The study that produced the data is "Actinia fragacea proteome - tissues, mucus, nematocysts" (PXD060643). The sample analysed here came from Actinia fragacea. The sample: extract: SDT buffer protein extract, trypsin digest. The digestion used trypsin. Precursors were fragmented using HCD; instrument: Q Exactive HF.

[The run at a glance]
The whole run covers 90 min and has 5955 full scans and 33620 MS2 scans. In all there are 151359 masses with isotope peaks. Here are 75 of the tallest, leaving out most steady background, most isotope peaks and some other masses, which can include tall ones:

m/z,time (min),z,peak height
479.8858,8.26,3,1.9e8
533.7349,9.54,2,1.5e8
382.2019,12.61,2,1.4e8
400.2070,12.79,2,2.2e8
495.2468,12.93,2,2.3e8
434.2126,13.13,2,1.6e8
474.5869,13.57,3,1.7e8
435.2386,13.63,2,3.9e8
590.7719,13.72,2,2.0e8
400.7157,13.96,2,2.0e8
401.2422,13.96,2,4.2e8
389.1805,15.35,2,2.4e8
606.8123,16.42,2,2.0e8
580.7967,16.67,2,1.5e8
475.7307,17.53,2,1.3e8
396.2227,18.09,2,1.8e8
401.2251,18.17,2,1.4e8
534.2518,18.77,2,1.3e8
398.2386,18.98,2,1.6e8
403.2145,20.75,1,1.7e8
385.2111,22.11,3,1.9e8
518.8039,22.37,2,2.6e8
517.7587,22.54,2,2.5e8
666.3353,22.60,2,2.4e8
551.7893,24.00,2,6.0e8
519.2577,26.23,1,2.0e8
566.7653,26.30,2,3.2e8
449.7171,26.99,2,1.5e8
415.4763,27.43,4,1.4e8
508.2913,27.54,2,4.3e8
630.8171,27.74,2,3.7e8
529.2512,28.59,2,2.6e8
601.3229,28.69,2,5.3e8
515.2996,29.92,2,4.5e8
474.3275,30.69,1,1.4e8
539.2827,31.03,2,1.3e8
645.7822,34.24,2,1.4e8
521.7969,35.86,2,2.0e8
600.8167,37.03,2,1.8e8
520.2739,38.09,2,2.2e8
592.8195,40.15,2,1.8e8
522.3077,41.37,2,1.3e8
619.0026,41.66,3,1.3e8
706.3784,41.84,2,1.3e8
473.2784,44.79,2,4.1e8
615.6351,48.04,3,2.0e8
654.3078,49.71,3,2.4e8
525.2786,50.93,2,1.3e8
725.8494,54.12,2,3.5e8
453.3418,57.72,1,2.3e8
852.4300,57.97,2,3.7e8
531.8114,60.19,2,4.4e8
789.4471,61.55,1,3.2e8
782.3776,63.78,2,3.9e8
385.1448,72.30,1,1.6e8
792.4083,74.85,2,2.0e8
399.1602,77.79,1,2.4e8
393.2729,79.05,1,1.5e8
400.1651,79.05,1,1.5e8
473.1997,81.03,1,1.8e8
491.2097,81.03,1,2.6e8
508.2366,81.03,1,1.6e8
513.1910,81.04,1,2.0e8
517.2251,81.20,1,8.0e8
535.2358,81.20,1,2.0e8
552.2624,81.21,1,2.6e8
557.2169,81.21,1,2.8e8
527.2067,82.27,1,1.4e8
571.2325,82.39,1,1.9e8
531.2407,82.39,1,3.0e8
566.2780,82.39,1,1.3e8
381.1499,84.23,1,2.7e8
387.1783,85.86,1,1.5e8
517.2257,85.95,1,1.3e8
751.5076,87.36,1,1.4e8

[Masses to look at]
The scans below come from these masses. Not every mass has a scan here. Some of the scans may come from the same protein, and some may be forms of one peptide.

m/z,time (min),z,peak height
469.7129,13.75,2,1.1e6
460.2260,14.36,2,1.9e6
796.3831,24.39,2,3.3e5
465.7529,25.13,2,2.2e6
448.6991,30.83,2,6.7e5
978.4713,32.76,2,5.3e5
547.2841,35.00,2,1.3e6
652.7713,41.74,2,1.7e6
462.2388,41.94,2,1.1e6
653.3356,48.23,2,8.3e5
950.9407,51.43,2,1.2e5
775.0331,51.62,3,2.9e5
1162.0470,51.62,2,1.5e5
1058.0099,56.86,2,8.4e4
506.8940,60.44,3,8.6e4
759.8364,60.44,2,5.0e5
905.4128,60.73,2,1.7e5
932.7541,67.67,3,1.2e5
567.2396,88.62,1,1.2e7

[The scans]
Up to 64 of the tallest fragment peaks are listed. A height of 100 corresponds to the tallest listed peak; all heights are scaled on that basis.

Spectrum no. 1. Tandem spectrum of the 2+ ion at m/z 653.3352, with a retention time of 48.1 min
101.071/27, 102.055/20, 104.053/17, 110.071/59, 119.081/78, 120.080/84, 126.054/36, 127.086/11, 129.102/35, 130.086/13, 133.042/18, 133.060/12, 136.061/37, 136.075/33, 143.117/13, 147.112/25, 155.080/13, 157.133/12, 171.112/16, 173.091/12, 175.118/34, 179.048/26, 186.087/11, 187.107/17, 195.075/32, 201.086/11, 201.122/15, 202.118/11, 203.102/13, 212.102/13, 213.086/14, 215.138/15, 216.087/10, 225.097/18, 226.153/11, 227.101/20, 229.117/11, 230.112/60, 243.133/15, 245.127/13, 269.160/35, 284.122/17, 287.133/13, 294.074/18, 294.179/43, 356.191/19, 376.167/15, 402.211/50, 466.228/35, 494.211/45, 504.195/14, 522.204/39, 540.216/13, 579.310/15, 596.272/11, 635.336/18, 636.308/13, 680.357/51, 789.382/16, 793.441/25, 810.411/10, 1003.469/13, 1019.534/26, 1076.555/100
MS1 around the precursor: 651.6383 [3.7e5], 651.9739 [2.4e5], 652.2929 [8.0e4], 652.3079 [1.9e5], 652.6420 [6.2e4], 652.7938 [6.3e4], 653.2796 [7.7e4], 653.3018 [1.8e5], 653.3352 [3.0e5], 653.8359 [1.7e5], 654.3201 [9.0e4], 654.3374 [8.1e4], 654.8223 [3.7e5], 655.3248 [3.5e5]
Match: TQGPEITIGDFK [confident, 99%]
Source protein: Uncharacterized protein LOC116288498 isoform X1 (LOC116288498, A0A6P8HF14, Actinia tenebrosa)
Explained peaks: 147.11 (y1), 294.18 (y2), 466.23 (y4), 579.31 (y5), 680.36 (y6), 793.44 (y7), 1019.53 (y9), 1076.56 (y10), 230.11 (b2), 287.13 (b3), 129.10 (y1-H2O), 130.09 (y1-NH3), 212.10 (b2-H2O), 213.09 (b2-NH3), 202.12 (a2), 284.12 (int GPE), 101.07 (immonium Q), 102.06 (immonium E), 120.08 (immonium F)

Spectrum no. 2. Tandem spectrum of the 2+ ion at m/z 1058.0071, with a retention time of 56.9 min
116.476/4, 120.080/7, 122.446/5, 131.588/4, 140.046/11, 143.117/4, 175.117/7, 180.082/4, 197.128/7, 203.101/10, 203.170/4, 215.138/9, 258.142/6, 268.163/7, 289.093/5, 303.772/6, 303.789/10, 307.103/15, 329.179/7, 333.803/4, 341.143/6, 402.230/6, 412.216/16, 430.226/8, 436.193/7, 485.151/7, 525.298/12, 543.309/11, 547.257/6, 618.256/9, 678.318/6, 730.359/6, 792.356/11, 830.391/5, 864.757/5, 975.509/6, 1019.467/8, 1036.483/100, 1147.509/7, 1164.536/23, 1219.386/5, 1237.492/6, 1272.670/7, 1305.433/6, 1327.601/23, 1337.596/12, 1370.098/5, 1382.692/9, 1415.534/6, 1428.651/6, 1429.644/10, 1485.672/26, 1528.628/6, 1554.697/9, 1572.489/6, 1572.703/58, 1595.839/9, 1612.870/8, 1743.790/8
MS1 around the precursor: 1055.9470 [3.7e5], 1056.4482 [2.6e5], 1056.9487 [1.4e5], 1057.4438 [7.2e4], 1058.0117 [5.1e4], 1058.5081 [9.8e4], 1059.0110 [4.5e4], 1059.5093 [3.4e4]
Match: LTASGISGTYQPFNLETC[Carbamidomethyl]R [confident, 99%]
Source protein: Sorcin-like isoform X1 (LOC116305206, A0A6P8IVC6, Actinia tenebrosa)
Explained peaks: 175.12 (y1), 436.19 (y3), 678.32 (y5), 792.36 (y6), 1036.48 (y8), 1164.54 (y9), 1327.60 (y10), 1428.65 (y11), 1485.67 (y12), 1572.70 (y13), 215.14 (b2), 430.23 (b5), 543.31 (b6), 1147.51 (y9-NH3), 1554.70 (y13-H2O), 197.13 (b2-H2O), 268.16 (b3-H2O), 412.22 (b5-H2O), 525.30 (b6-H2O), 402.23 (a5), 258.14 (int SGI), 329.18 (int ASGI), 120.08 (immonium F), 1429.64 (y11 isotope)

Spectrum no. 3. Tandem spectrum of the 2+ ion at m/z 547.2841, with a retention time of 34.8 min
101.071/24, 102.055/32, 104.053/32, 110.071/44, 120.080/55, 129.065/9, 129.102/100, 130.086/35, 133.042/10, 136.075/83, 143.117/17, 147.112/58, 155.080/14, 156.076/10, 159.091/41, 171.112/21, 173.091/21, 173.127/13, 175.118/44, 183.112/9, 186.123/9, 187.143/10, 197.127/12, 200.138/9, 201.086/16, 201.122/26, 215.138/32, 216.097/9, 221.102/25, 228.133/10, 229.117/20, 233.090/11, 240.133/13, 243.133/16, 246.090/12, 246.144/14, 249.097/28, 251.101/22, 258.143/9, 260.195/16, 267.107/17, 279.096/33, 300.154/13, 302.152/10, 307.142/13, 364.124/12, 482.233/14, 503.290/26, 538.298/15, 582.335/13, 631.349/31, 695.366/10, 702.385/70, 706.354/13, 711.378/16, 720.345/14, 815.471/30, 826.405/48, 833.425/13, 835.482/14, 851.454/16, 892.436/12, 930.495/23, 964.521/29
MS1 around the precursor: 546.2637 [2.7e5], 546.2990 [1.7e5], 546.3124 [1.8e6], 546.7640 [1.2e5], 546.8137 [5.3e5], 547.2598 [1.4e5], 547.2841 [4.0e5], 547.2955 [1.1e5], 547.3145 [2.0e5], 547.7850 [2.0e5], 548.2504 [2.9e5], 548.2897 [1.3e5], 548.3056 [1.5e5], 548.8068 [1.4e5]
Match: YDIAQSLQR [confident, 99%]
Source protein: Metalloendopeptidase (LOC116298933, A0A6P8I607, Actinia tenebrosa)
Explained peaks: 175.12 (y1), 503.29 (y4), 631.35 (y5), 702.39 (y6), 815.47 (y7), 930.50 (y8), 279.10 (b2), 251.10 (a2), 300.15 (int DIA), 101.07 (immonium Q), 136.08 (immonium Y)

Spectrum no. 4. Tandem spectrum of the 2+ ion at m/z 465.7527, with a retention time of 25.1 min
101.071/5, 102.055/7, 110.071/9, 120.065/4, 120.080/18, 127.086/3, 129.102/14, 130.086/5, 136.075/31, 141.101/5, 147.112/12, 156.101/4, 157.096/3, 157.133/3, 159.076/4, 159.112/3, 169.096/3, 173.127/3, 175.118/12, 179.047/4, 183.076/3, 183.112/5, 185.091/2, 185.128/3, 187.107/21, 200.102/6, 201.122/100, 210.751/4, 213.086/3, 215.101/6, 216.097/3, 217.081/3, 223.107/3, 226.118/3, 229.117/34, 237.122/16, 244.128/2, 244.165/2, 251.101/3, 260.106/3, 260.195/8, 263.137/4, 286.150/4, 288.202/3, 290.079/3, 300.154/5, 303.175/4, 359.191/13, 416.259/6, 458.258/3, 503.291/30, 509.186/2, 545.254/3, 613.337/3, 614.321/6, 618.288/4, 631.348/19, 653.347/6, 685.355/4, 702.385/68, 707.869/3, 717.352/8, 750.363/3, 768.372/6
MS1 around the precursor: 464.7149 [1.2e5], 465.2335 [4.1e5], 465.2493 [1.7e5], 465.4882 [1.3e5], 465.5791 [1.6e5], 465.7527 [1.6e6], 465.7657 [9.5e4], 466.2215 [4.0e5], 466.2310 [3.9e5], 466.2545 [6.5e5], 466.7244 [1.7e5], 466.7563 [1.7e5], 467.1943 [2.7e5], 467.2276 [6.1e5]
Compared with scan 3, the neutral mass is about 163.06 Da lighter. Recurring here: scan 3's y1, y4, y5 and y6.
Match: DIAQSLQR [confident, 99%]
Source protein: Metalloendopeptidase (LOC116298933, A0A6P8I607, Actinia tenebrosa)
Explained peaks: 175.12 (y1), 303.18 (y2), 416.26 (y3), 503.29 (y4), 631.35 (y5), 702.39 (y6), 229.12 (b2), 300.15 (b3), 286.15 (y2-NH3), 613.34 (y5-H2O), 614.32 (y5-NH3), 685.36 (y6-NH3), 201.12 (a2), 157.13 (int IA-CO), 185.13 (int IA), 200.10 (int AQ), 216.10 (int QS), 101.07 (immonium Q)

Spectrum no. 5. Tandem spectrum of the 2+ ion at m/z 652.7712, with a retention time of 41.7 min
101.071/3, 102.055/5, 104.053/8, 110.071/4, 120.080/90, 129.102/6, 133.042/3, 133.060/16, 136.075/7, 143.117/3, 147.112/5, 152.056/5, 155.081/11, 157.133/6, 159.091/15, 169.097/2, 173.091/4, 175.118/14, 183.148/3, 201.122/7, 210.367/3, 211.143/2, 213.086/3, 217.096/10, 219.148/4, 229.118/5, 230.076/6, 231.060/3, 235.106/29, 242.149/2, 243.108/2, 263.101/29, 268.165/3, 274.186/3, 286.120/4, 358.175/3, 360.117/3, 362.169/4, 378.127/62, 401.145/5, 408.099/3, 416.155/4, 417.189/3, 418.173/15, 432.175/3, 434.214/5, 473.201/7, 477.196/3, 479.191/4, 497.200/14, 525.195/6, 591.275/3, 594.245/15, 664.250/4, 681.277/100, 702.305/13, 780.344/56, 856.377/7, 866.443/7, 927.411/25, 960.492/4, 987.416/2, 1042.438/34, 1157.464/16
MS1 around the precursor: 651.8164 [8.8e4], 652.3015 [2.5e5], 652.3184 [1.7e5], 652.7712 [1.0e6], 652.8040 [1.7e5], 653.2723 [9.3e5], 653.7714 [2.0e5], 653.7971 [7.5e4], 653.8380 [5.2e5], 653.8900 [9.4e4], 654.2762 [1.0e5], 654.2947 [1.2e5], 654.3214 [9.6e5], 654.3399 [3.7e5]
Match: FDDFVSC[Carbamidomethyl]C[Carbamidomethyl]VR [confident, 99%]
Source protein: Sorcin-like isoform X1 (LOC116305206, A0A6P8IVC6, Actinia tenebrosa)
Explained peaks: 175.12 (y1), 274.19 (y2), 434.21 (y3), 594.25 (y4), 681.28 (y5), 780.34 (y6), 927.41 (y7), 1042.44 (y8), 1157.46 (y9), 263.10 (b2), 378.13 (b3), 525.20 (b4), 417.19 (y3-NH3), 664.25 (y5-NH3), 360.12 (b3-H2O), 235.11 (a2), 497.20 (a4), 231.06 (int DD), 362.17 (int DFV), 408.10 (int SC[Carbamidomethyl]C[Carbamidomethyl]), 477.20 (int DDFV), 120.08 (immonium F), 133.04 (immonium C(cam))

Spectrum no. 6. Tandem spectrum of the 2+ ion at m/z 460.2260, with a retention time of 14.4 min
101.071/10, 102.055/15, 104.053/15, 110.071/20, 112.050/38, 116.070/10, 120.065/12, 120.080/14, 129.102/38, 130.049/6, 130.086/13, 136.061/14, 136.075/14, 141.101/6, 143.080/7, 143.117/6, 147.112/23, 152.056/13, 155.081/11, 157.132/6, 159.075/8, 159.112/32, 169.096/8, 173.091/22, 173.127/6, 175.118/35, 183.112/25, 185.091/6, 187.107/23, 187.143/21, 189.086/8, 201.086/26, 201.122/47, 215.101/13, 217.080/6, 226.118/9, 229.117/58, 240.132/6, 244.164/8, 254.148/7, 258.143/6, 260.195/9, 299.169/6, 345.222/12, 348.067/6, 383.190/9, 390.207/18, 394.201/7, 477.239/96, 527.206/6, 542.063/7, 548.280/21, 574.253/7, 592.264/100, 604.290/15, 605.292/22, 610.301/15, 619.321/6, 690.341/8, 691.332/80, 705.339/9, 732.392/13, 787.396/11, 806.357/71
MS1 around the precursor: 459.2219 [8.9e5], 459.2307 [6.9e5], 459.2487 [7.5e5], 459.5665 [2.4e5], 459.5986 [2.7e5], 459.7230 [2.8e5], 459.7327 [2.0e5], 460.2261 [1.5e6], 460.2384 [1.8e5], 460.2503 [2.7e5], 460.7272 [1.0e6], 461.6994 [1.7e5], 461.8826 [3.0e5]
Match: LDVDSGSAR [confident, 99%]
Source protein: Metalloendopeptidase (LOC116298933, A0A6P8I607, Actinia tenebrosa)
Explained peaks: 175.12 (y1), 390.21 (y4), 477.24 (y5), 592.26 (y6), 691.33 (y7), 806.36 (y8), 229.12 (b2), 574.25 (y6-H2O), 201.12 (a2), 159.08 (int SA), 187.11 (int DV-CO), 215.10 (int DV)

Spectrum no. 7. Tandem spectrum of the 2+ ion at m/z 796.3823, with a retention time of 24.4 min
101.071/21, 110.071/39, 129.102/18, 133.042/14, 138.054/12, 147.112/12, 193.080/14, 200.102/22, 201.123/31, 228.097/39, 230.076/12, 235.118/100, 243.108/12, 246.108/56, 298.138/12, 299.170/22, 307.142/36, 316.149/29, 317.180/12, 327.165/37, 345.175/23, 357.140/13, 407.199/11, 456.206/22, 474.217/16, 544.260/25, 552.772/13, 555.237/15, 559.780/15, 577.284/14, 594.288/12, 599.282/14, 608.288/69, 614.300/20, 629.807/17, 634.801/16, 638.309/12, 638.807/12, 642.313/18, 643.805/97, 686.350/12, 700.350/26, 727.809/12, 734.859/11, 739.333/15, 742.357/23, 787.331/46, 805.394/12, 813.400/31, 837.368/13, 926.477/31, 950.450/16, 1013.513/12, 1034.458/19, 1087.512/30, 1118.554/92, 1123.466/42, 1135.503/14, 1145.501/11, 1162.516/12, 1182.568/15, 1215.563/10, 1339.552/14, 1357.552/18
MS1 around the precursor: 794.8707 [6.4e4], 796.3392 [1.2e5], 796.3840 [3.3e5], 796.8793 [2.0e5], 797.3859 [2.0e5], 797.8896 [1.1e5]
Match: SGTVEPHELHQALSS [confident, 99%]
Source protein: Sorcin-like isoform X1 (LOC116305206, A0A6P8IVC6, Actinia tenebrosa)
Explained peaks: 193.08 (y2), 642.31 (y6), 1118.55 (y10), 559.78 (y10++), 246.11 (b3), 345.18 (b4), 474.22 (b5), 837.37 (b8), 950.45 (b9), 1087.51 (b10), 544.26 (b10++), 1215.56 (b11), 608.29 (b11++), 643.81 (b12++), 700.35 (b13++), 228.10 (b3-H2O), 327.17 (b4-H2O), 456.21 (b5-H2O), 599.28 (b11-H2O++), 634.80 (b12-H2O++), 734.86 (b14-H2O++), 317.18 (a4), 200.10 (int QA), 201.12 (int TV), 235.12 (int PH), 614.30 (int PHELH), 742.36 (int PHELHQ), 101.07 (immonium Q), 110.07 (immonium H)

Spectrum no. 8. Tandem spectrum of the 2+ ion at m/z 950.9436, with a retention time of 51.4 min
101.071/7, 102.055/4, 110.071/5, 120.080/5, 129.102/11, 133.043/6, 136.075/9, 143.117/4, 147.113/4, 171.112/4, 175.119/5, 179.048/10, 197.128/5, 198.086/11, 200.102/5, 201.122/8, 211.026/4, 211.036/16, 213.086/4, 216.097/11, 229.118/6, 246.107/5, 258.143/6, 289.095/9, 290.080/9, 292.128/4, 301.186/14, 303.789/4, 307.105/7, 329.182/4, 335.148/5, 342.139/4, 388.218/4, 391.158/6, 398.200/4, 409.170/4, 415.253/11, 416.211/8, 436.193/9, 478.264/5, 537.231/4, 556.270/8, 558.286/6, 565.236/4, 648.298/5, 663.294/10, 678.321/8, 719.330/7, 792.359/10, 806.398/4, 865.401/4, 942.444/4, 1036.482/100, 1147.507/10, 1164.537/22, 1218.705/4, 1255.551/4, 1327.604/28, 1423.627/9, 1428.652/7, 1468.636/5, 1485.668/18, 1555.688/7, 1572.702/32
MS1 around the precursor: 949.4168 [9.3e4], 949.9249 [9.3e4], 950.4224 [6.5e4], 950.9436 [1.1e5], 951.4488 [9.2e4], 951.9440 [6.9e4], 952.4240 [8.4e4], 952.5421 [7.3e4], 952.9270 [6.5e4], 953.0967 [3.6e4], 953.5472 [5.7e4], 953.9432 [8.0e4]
Against scan 2, the neutral mass is about 214.13 Da lighter. Recurring here: that scan's y5, y6, y8, y9, y10, y11, y12 and y13. Shifted by that mass: that scan's b5 to 216.10 (b3 here), b6 to 329.18 (b4 here).
Match: ASGISGTYQPFNLETC[Carbamidomethyl]R [confident, 99%]
Source protein: Sorcin-like isoform X1 (LOC116305206, A0A6P8IVC6, Actinia tenebrosa)
Explained peaks: 175.12 (y1), 335.15 (y2), 436.19 (y3), 565.24 (y4), 678.32 (y5), 792.36 (y6), 1036.48 (y8), 1164.54 (y9), 1327.60 (y10), 1428.65 (y11), 1485.67 (y12), 1572.70 (y13), 216.10 (b3), 329.18 (b4), 416.21 (b5), 865.40 (b9), 1147.51 (y9-NH3), 1468.64 (y12-NH3), 1555.69 (y13-NH3), 198.09 (b3-H2O), 398.20 (b5-H2O), 556.27 (b7-H2O), 719.33 (b8-H2O), 301.19 (a4), 388.22 (a5), 143.12 (int GI-CO), 171.11 (int GI), 201.12 (int IS), 246.11 (int SGT), 258.14 (int SGI), 292.13 (int YQ), 409.17 (int SGTY), 101.07 (immonium Q), 102.06 (immonium E), 120.08 (immonium F), 133.04 (immonium C(cam)), 136.08 (immonium Y)

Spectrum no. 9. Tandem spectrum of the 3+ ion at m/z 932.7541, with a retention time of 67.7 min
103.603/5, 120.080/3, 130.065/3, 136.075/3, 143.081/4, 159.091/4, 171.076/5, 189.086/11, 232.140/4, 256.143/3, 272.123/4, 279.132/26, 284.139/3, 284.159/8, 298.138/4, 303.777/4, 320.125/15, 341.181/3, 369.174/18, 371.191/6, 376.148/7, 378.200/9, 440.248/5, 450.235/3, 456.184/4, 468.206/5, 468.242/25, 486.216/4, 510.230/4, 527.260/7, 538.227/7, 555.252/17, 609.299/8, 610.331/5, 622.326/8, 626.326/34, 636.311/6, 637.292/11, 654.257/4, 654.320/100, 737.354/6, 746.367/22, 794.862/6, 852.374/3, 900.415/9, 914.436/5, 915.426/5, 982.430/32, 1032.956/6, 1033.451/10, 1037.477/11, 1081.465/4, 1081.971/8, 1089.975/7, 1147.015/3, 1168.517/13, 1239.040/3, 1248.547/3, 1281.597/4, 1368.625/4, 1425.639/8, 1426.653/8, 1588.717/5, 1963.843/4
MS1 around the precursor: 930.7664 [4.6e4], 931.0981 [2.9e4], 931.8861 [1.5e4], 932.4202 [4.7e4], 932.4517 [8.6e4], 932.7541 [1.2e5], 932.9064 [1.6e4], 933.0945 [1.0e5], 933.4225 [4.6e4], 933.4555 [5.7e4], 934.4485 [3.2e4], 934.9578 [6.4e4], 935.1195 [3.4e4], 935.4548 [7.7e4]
Match: STIDSLNTPYDYGSIMHYDATAFGR picked at isotope +1 [leaning, 80%]; else STIDSLN[Deamidated]TPYDYGSIMHYDATAFGR [doubtful, 5%]
Source protein: Metalloendopeptidase (LOC116298933, A0A6P8I607, Actinia tenebrosa)
Explained peaks (best match): 232.14 (y2), 622.33 (y6), 737.35 (y7), 369.17 (y7++), 900.42 (y8), 1037.48 (y9), 1168.52 (y10), 1281.60 (y11), 1368.63 (y12), 1425.64 (y13), 1588.72 (y14), 794.86 (y14++), 852.37 (y15++), 1963.84 (y17), 982.43 (y17++), 1032.96 (y18++), 1089.98 (y19++), 189.09 (b2), 510.23 (y9-H2O++), 1081.47 (y19-NH3++), 1239.04 (y22-NH3++), 171.08 (b2-H2O), 284.16 (b3-H2O), 486.22 (b5-H2O), 376.15 (int PYD), 120.08 (immonium F), 136.08 (immonium Y), 1033.45 (y18++ isotope), 1081.97 (y19-NH3++ isotope), 1426.65 (y13 isotope)

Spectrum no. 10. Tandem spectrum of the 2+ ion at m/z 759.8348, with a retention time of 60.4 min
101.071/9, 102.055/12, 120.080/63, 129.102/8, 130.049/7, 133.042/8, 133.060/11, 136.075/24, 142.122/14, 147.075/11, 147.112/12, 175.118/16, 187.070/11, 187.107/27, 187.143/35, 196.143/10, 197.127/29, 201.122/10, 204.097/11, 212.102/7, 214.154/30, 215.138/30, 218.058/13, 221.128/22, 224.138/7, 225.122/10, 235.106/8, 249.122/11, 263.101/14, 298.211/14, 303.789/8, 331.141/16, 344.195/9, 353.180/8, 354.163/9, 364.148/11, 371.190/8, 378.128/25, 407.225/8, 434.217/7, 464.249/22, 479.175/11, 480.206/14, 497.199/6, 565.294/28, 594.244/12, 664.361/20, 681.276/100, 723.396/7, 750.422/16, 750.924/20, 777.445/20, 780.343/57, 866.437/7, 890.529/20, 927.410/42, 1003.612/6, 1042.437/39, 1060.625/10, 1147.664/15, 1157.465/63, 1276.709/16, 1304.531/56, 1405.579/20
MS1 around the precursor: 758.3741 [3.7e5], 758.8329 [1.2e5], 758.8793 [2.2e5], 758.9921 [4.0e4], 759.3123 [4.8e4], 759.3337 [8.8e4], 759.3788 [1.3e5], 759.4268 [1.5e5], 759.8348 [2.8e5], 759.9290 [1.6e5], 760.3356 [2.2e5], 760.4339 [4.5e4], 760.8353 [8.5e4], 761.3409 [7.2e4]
Against scan 5, the neutral mass is about 214.13 Da heavier. Shared peaks include that scan's y1, y3, y4, y5, y6, y7, y8 and y9.
Match: ITFDDFVSC[Carbamidomethyl]C[Carbamidomethyl]VR [confident, 99%]
Source protein: Sorcin-like isoform X1 (LOC116305206, A0A6P8IVC6, Actinia tenebrosa)
Explained peaks: 175.12 (y1), 434.22 (y3), 594.24 (y4), 681.28 (y5), 780.34 (y6), 927.41 (y7), 1042.44 (y8), 1157.47 (y9), 1304.53 (y10), 1405.58 (y11), 215.14 (b2), 197.13 (b2-H2O), 344.20 (b3-H2O), 187.14 (a2), 187.11 (int VS), 221.13 (int TF-CO), 235.11 (int FD-CO), 249.12 (int TF), 263.10 (int FD), 364.15 (int TFD), 378.13 (int FDD), 479.18 (int TFDD), 120.08 (immonium F), 133.04 (immonium C(cam))

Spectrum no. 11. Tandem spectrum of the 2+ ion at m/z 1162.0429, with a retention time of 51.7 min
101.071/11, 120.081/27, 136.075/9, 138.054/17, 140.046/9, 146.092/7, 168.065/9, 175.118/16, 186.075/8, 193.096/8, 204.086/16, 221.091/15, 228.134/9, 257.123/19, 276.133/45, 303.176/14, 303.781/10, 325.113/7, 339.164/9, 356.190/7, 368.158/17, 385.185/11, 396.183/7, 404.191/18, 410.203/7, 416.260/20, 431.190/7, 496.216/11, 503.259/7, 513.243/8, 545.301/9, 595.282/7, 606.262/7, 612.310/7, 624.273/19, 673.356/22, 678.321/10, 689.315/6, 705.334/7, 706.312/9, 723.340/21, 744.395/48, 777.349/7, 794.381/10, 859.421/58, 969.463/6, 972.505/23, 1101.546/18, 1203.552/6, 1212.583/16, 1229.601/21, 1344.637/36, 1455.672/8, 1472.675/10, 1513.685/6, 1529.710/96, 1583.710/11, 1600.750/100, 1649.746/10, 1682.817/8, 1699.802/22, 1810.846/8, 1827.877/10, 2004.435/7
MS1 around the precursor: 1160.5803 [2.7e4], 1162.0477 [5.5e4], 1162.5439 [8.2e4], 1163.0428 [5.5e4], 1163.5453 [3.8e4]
Match: GYFQQVAGQDQEIDAQELQR [confident, 99%]
Source protein: Sorcin-like isoform X1 (LOC116305206, A0A6P8IVC6, Actinia tenebrosa)
Explained peaks: 175.12 (y1), 303.18 (y2), 416.26 (y3), 545.30 (y4), 673.36 (y5), 744.40 (y6), 859.42 (y7), 972.51 (y8), 1101.55 (y9), 1229.60 (y10), 1344.64 (y11), 1472.68 (y12), 1529.71 (y13), 1600.75 (y14), 1699.80 (y15), 1827.88 (y16), 221.09 (b2), 368.16 (b3), 496.22 (b4), 624.27 (b5), 723.34 (b6), 794.38 (b7), 1212.58 (y10-NH3), 1455.67 (y12-NH3), 1583.71 (y14-NH3), 1810.85 (y16-NH3), 969.46 (y17-H2O++), 606.26 (b5-H2O), 705.33 (b6-H2O), 706.31 (b6-NH3), 777.35 (b7-NH3), 193.10 (a2), 228.13 (int QV), 257.12 (int QQ), 276.13 (int FQ), 356.19 (int QQV), 404.19 (int FQQ), 503.26 (int FQQV), 101.07 (immonium Q), 120.08 (immonium F), 136.08 (immonium Y)

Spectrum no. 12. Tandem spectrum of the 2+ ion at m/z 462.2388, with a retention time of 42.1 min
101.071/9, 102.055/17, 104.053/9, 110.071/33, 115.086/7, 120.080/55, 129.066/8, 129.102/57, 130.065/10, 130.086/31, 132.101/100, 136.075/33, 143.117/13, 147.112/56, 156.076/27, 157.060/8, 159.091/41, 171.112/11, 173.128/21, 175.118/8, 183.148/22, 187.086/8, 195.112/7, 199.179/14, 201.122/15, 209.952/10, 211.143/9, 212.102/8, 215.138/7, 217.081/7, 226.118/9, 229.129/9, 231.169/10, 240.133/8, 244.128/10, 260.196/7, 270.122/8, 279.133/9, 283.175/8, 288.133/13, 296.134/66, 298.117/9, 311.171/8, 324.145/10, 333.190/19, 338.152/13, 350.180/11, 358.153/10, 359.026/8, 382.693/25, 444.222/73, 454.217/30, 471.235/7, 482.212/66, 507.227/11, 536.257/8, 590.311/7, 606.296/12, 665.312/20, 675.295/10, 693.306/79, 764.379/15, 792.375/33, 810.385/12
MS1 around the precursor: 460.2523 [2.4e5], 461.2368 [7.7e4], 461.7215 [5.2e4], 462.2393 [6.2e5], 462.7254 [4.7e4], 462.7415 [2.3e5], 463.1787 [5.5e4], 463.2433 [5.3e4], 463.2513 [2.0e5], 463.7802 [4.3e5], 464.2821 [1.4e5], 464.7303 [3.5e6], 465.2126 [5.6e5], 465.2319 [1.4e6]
Match: TGHWPGGVL [fairly confident, 95%]
Source protein: Metalloendopeptidase (LOC116298933, A0A6P8I607, Actinia tenebrosa)
Explained peaks: 132.10 (y1), 231.17 (y2), 296.13 (b3), 482.21 (b4), 693.31 (b7), 792.38 (b8), 675.30 (b7-H2O), 338.15 (b7-H2O++), 454.22 (a4), 665.31 (a7), 764.38 (a8), 212.10 (int PGG), 311.17 (int PGGV), 110.07 (immonium H), 159.09 (immonium W)

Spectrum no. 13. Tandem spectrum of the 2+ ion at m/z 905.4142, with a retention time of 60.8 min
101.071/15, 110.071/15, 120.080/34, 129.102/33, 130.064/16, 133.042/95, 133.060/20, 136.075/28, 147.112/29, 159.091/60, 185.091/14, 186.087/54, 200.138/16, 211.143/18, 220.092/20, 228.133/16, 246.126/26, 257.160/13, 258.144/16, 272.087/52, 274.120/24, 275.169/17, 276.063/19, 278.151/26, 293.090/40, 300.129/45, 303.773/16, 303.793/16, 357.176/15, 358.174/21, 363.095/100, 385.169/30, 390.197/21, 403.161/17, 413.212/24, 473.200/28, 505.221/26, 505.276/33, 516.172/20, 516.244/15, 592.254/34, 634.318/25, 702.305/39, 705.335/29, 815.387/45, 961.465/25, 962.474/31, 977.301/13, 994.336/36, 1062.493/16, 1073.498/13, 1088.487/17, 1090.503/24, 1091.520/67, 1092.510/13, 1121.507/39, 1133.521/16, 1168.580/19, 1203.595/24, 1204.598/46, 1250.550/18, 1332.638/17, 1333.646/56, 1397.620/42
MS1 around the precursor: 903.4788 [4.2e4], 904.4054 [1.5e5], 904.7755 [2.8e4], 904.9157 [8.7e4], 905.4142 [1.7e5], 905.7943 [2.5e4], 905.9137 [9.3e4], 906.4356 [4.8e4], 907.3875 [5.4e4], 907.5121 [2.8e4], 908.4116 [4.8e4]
Match: NANLFEGDMILSN[Deamidated]DQK [confident, 99%]
Source protein: Metalloendopeptidase (LOC116298933, A0A6P8I607, Actinia tenebrosa)
Explained peaks: 147.11 (y1), 275.17 (y2), 390.20 (y3), 505.22 (y4), 592.25 (y5), 705.34 (y6), 1121.51 (y10), 1250.55 (y11), 1397.62 (y12), 186.09 (b2), 300.13 (b3), 413.21 (b4), 129.10 (y1-H2O), 257.16 (y2-H2O), 258.14 (y2-NH3), 101.07 (immonium Q), 120.08 (immonium F)

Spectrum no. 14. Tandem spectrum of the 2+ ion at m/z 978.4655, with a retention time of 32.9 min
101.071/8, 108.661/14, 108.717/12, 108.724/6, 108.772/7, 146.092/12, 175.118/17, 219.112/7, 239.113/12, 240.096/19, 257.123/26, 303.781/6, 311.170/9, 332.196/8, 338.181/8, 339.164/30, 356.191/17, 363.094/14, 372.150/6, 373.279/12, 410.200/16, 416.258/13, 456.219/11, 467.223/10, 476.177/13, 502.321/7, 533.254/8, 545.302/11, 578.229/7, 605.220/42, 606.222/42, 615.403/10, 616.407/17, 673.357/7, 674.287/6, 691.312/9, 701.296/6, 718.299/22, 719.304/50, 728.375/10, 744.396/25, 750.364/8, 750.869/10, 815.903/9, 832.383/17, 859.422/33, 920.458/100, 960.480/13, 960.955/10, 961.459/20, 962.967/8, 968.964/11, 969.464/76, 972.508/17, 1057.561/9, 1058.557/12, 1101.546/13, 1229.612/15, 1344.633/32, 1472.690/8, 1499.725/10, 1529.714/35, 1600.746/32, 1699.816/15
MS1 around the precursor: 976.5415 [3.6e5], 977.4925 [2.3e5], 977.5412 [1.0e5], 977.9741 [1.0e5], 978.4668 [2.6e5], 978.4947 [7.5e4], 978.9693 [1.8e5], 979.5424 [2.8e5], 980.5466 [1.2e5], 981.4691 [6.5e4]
Against scan 11, the neutral mass is about 367.15 Da lighter. Shared peaks include that scan's y8, y9, y10, y11, y12, y13, y14 and y15. Shifted by that mass: scan 11's b5 to 257.12 (b2 here), b6 to 356.19 (b3 here).
Match: QQVAGQDQEIDAQELQR [fairly confident, 90%]
Source protein: Sorcin-like isoform X1 (LOC116305206, A0A6P8IVC6, Actinia tenebrosa)
Explained peaks: 175.12 (y1), 416.26 (y3), 545.30 (y4), 673.36 (y5), 744.40 (y6), 859.42 (y7), 972.51 (y8), 1101.55 (y9), 1229.61 (y10), 1344.63 (y11), 1472.69 (y12), 1529.71 (y13), 1600.75 (y14), 1699.82 (y15), 257.12 (b2), 356.19 (b3), 239.11 (b2-H2O), 240.10 (b2-NH3), 338.18 (b3-H2O), 339.16 (b3-NH3), 410.20 (b4-NH3), 467.22 (b5-NH3), 101.07 (a1), 969.46 (precursor-H2O++), 372.15 (int QDQ)

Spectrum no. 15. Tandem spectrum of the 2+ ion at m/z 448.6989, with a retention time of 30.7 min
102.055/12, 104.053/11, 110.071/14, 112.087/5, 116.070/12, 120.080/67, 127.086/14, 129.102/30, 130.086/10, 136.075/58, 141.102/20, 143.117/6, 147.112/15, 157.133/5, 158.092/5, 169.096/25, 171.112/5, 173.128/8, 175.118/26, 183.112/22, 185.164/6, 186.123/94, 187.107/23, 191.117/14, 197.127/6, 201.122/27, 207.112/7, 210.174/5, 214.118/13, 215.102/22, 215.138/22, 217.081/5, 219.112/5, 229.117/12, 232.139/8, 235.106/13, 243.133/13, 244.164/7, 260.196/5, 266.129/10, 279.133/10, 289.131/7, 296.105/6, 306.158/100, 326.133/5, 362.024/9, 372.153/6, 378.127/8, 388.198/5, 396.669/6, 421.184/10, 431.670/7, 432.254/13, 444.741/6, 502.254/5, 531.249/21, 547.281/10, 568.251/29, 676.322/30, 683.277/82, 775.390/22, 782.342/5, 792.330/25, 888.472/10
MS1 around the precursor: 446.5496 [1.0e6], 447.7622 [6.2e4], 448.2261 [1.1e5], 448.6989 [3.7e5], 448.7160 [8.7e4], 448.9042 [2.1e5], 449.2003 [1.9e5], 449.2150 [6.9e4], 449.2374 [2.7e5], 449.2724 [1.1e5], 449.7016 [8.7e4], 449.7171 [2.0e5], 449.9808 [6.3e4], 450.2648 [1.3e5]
Match: NVDFDMR [confident, 99%]
Source protein: Metalloendopeptidase (LOC116298933, A0A6P8I607, Actinia tenebrosa)
Explained peaks: 175.12 (y1), 306.16 (y2), 421.18 (y3), 568.25 (y4), 683.28 (y5), 782.34 (y6), 214.12 (b2), 158.09 (y1-NH3), 289.13 (y2-NH3), 186.12 (a2), 378.13 (int DFD), 104.05 (immonium M), 112.09 (immonium R-NH3), 120.08 (immonium F)

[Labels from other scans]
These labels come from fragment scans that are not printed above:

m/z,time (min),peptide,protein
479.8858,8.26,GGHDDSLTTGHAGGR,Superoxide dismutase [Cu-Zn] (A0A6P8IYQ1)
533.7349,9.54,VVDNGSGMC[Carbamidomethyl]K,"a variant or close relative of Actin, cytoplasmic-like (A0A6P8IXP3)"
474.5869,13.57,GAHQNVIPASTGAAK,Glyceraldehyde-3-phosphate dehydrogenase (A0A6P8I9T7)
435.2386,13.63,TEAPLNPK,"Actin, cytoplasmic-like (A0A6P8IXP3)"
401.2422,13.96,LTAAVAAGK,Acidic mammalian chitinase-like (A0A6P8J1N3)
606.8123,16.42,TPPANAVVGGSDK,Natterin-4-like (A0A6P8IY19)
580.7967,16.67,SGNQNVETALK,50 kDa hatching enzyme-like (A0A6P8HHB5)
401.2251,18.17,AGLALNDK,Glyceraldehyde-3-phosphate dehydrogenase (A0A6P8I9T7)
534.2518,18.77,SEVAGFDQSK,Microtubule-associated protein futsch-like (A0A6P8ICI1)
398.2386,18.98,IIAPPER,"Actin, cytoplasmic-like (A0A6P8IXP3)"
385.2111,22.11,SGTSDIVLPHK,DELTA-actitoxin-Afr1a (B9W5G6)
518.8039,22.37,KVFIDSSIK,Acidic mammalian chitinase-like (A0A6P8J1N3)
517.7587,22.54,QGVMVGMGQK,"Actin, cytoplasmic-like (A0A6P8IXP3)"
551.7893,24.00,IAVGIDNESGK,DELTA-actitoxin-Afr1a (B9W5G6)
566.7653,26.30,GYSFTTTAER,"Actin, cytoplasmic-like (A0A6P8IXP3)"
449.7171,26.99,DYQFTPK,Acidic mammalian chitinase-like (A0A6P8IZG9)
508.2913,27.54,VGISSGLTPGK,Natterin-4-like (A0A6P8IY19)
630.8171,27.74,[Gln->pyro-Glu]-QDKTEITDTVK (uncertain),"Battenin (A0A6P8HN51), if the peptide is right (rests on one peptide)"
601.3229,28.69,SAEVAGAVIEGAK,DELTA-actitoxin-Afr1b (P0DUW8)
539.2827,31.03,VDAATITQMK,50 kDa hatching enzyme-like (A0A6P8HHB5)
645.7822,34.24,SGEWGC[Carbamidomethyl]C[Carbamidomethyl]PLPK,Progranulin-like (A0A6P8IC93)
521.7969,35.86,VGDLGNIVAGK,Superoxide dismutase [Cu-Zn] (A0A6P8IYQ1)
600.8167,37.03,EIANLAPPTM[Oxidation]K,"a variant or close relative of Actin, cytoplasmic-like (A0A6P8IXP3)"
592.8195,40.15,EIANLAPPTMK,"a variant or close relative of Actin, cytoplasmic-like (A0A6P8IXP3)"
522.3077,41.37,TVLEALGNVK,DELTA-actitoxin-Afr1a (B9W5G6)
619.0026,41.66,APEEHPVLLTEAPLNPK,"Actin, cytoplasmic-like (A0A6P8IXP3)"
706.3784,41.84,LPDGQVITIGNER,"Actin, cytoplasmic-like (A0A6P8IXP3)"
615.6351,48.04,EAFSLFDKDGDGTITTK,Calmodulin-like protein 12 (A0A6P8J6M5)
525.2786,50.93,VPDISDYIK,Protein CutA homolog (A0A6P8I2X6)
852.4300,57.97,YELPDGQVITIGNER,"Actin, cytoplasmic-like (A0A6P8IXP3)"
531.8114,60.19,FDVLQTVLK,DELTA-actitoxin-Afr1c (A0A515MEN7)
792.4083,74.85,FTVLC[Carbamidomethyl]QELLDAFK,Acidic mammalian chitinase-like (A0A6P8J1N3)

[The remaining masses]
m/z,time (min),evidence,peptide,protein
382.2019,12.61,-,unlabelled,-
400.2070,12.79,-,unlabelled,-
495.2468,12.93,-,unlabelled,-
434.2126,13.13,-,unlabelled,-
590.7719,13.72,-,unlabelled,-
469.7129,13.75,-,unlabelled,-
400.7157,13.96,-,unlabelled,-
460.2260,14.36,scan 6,LDVDSGSAR,Metalloendopeptidase (A0A6P8I607)
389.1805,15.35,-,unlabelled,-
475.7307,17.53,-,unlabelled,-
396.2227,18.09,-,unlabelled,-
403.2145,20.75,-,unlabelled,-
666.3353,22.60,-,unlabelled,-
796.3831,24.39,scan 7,SGTVEPHELHQALSS,Sorcin-like isoform X1 (A0A6P8IVC6)
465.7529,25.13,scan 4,DIAQSLQR,Metalloendopeptidase (A0A6P8I607)
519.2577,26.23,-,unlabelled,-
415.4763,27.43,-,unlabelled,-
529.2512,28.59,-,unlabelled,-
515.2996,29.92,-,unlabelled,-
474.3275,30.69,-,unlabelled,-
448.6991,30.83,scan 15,NVDFDMR,Metalloendopeptidase (A0A6P8I607)
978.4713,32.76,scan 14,QQVAGQDQEIDAQELQR,Sorcin-like isoform X1 (A0A6P8IVC6)
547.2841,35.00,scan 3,YDIAQSLQR,Metalloendopeptidase (A0A6P8I607)
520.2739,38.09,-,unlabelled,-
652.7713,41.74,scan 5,FDDFVSC[Carbamidomethyl]C[Carbamidomethyl]VR,Sorcin-like isoform X1 (A0A6P8IVC6)
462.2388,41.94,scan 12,TGHWPGGVL,Metalloendopeptidase (A0A6P8I607)
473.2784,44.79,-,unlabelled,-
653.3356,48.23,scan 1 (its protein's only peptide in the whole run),TQGPEITIGDFK,Uncharacterized protein LOC116288498 isoform X1 (A0A6P8HF14) (rests on one peptide)
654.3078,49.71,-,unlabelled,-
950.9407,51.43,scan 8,ASGISGTYQPFNLETC[Carbamidomethyl]R,Sorcin-like isoform X1 (A0A6P8IVC6)
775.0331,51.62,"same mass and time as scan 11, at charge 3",GYFQQVAGQDQEIDAQELQR,Sorcin-like isoform X1 (A0A6P8IVC6)
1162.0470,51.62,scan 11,GYFQQVAGQDQEIDAQELQR,Sorcin-like isoform X1 (A0A6P8IVC6)
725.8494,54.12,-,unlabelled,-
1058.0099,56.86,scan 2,LTASGISGTYQPFNLETC[Carbamidomethyl]R,Sorcin-like isoform X1 (A0A6P8IVC6)
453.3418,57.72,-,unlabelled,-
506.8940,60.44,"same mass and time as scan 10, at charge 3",ITFDDFVSC[Carbamidomethyl]C[Carbamidomethyl]VR,Sorcin-like isoform X1 (A0A6P8IVC6)
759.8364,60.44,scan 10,ITFDDFVSC[Carbamidomethyl]C[Carbamidomethyl]VR,Sorcin-like isoform X1 (A0A6P8IVC6)
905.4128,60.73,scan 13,NANLFEGDMILSN[Deamidated]DQK,Metalloendopeptidase (A0A6P8I607)
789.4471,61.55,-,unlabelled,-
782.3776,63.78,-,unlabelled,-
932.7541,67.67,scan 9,STIDSLNTPYDYGSIMHYDATAFGR picked at isotope +1 (uncertain),Metalloendopeptidase (A0A6P8I607)
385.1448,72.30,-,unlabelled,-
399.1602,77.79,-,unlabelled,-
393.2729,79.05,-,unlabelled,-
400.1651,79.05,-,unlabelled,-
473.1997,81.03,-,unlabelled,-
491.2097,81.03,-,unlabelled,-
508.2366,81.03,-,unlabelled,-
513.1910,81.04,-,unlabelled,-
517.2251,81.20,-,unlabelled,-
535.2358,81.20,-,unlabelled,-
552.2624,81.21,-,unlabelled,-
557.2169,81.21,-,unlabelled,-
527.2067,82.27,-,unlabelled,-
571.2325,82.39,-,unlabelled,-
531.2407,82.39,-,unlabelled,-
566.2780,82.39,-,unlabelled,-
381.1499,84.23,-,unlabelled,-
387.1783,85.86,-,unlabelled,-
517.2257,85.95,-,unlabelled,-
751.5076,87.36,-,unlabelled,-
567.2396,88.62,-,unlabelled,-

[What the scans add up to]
- Scans 2, 5, 7, 8, 10, 11 and 14: 7 peptides of Sorcin-like isoform X1 (LOC116305206, A0A6P8IVC6, Actinia tenebrosa). These scans cover residues 29-48, 50-68, 109-123 and 146-157 of its 190 residues.
- Scans 3, 4, 6, 9, 12, 13 and 15: 7 peptides of Metalloendopeptidase (LOC116298933, A0A6P8I607, Actinia tenebrosa). These scans cover residues 27-42, 49-57, 62-70, 72-80, 175-181 and 190-214 of its 334 residues.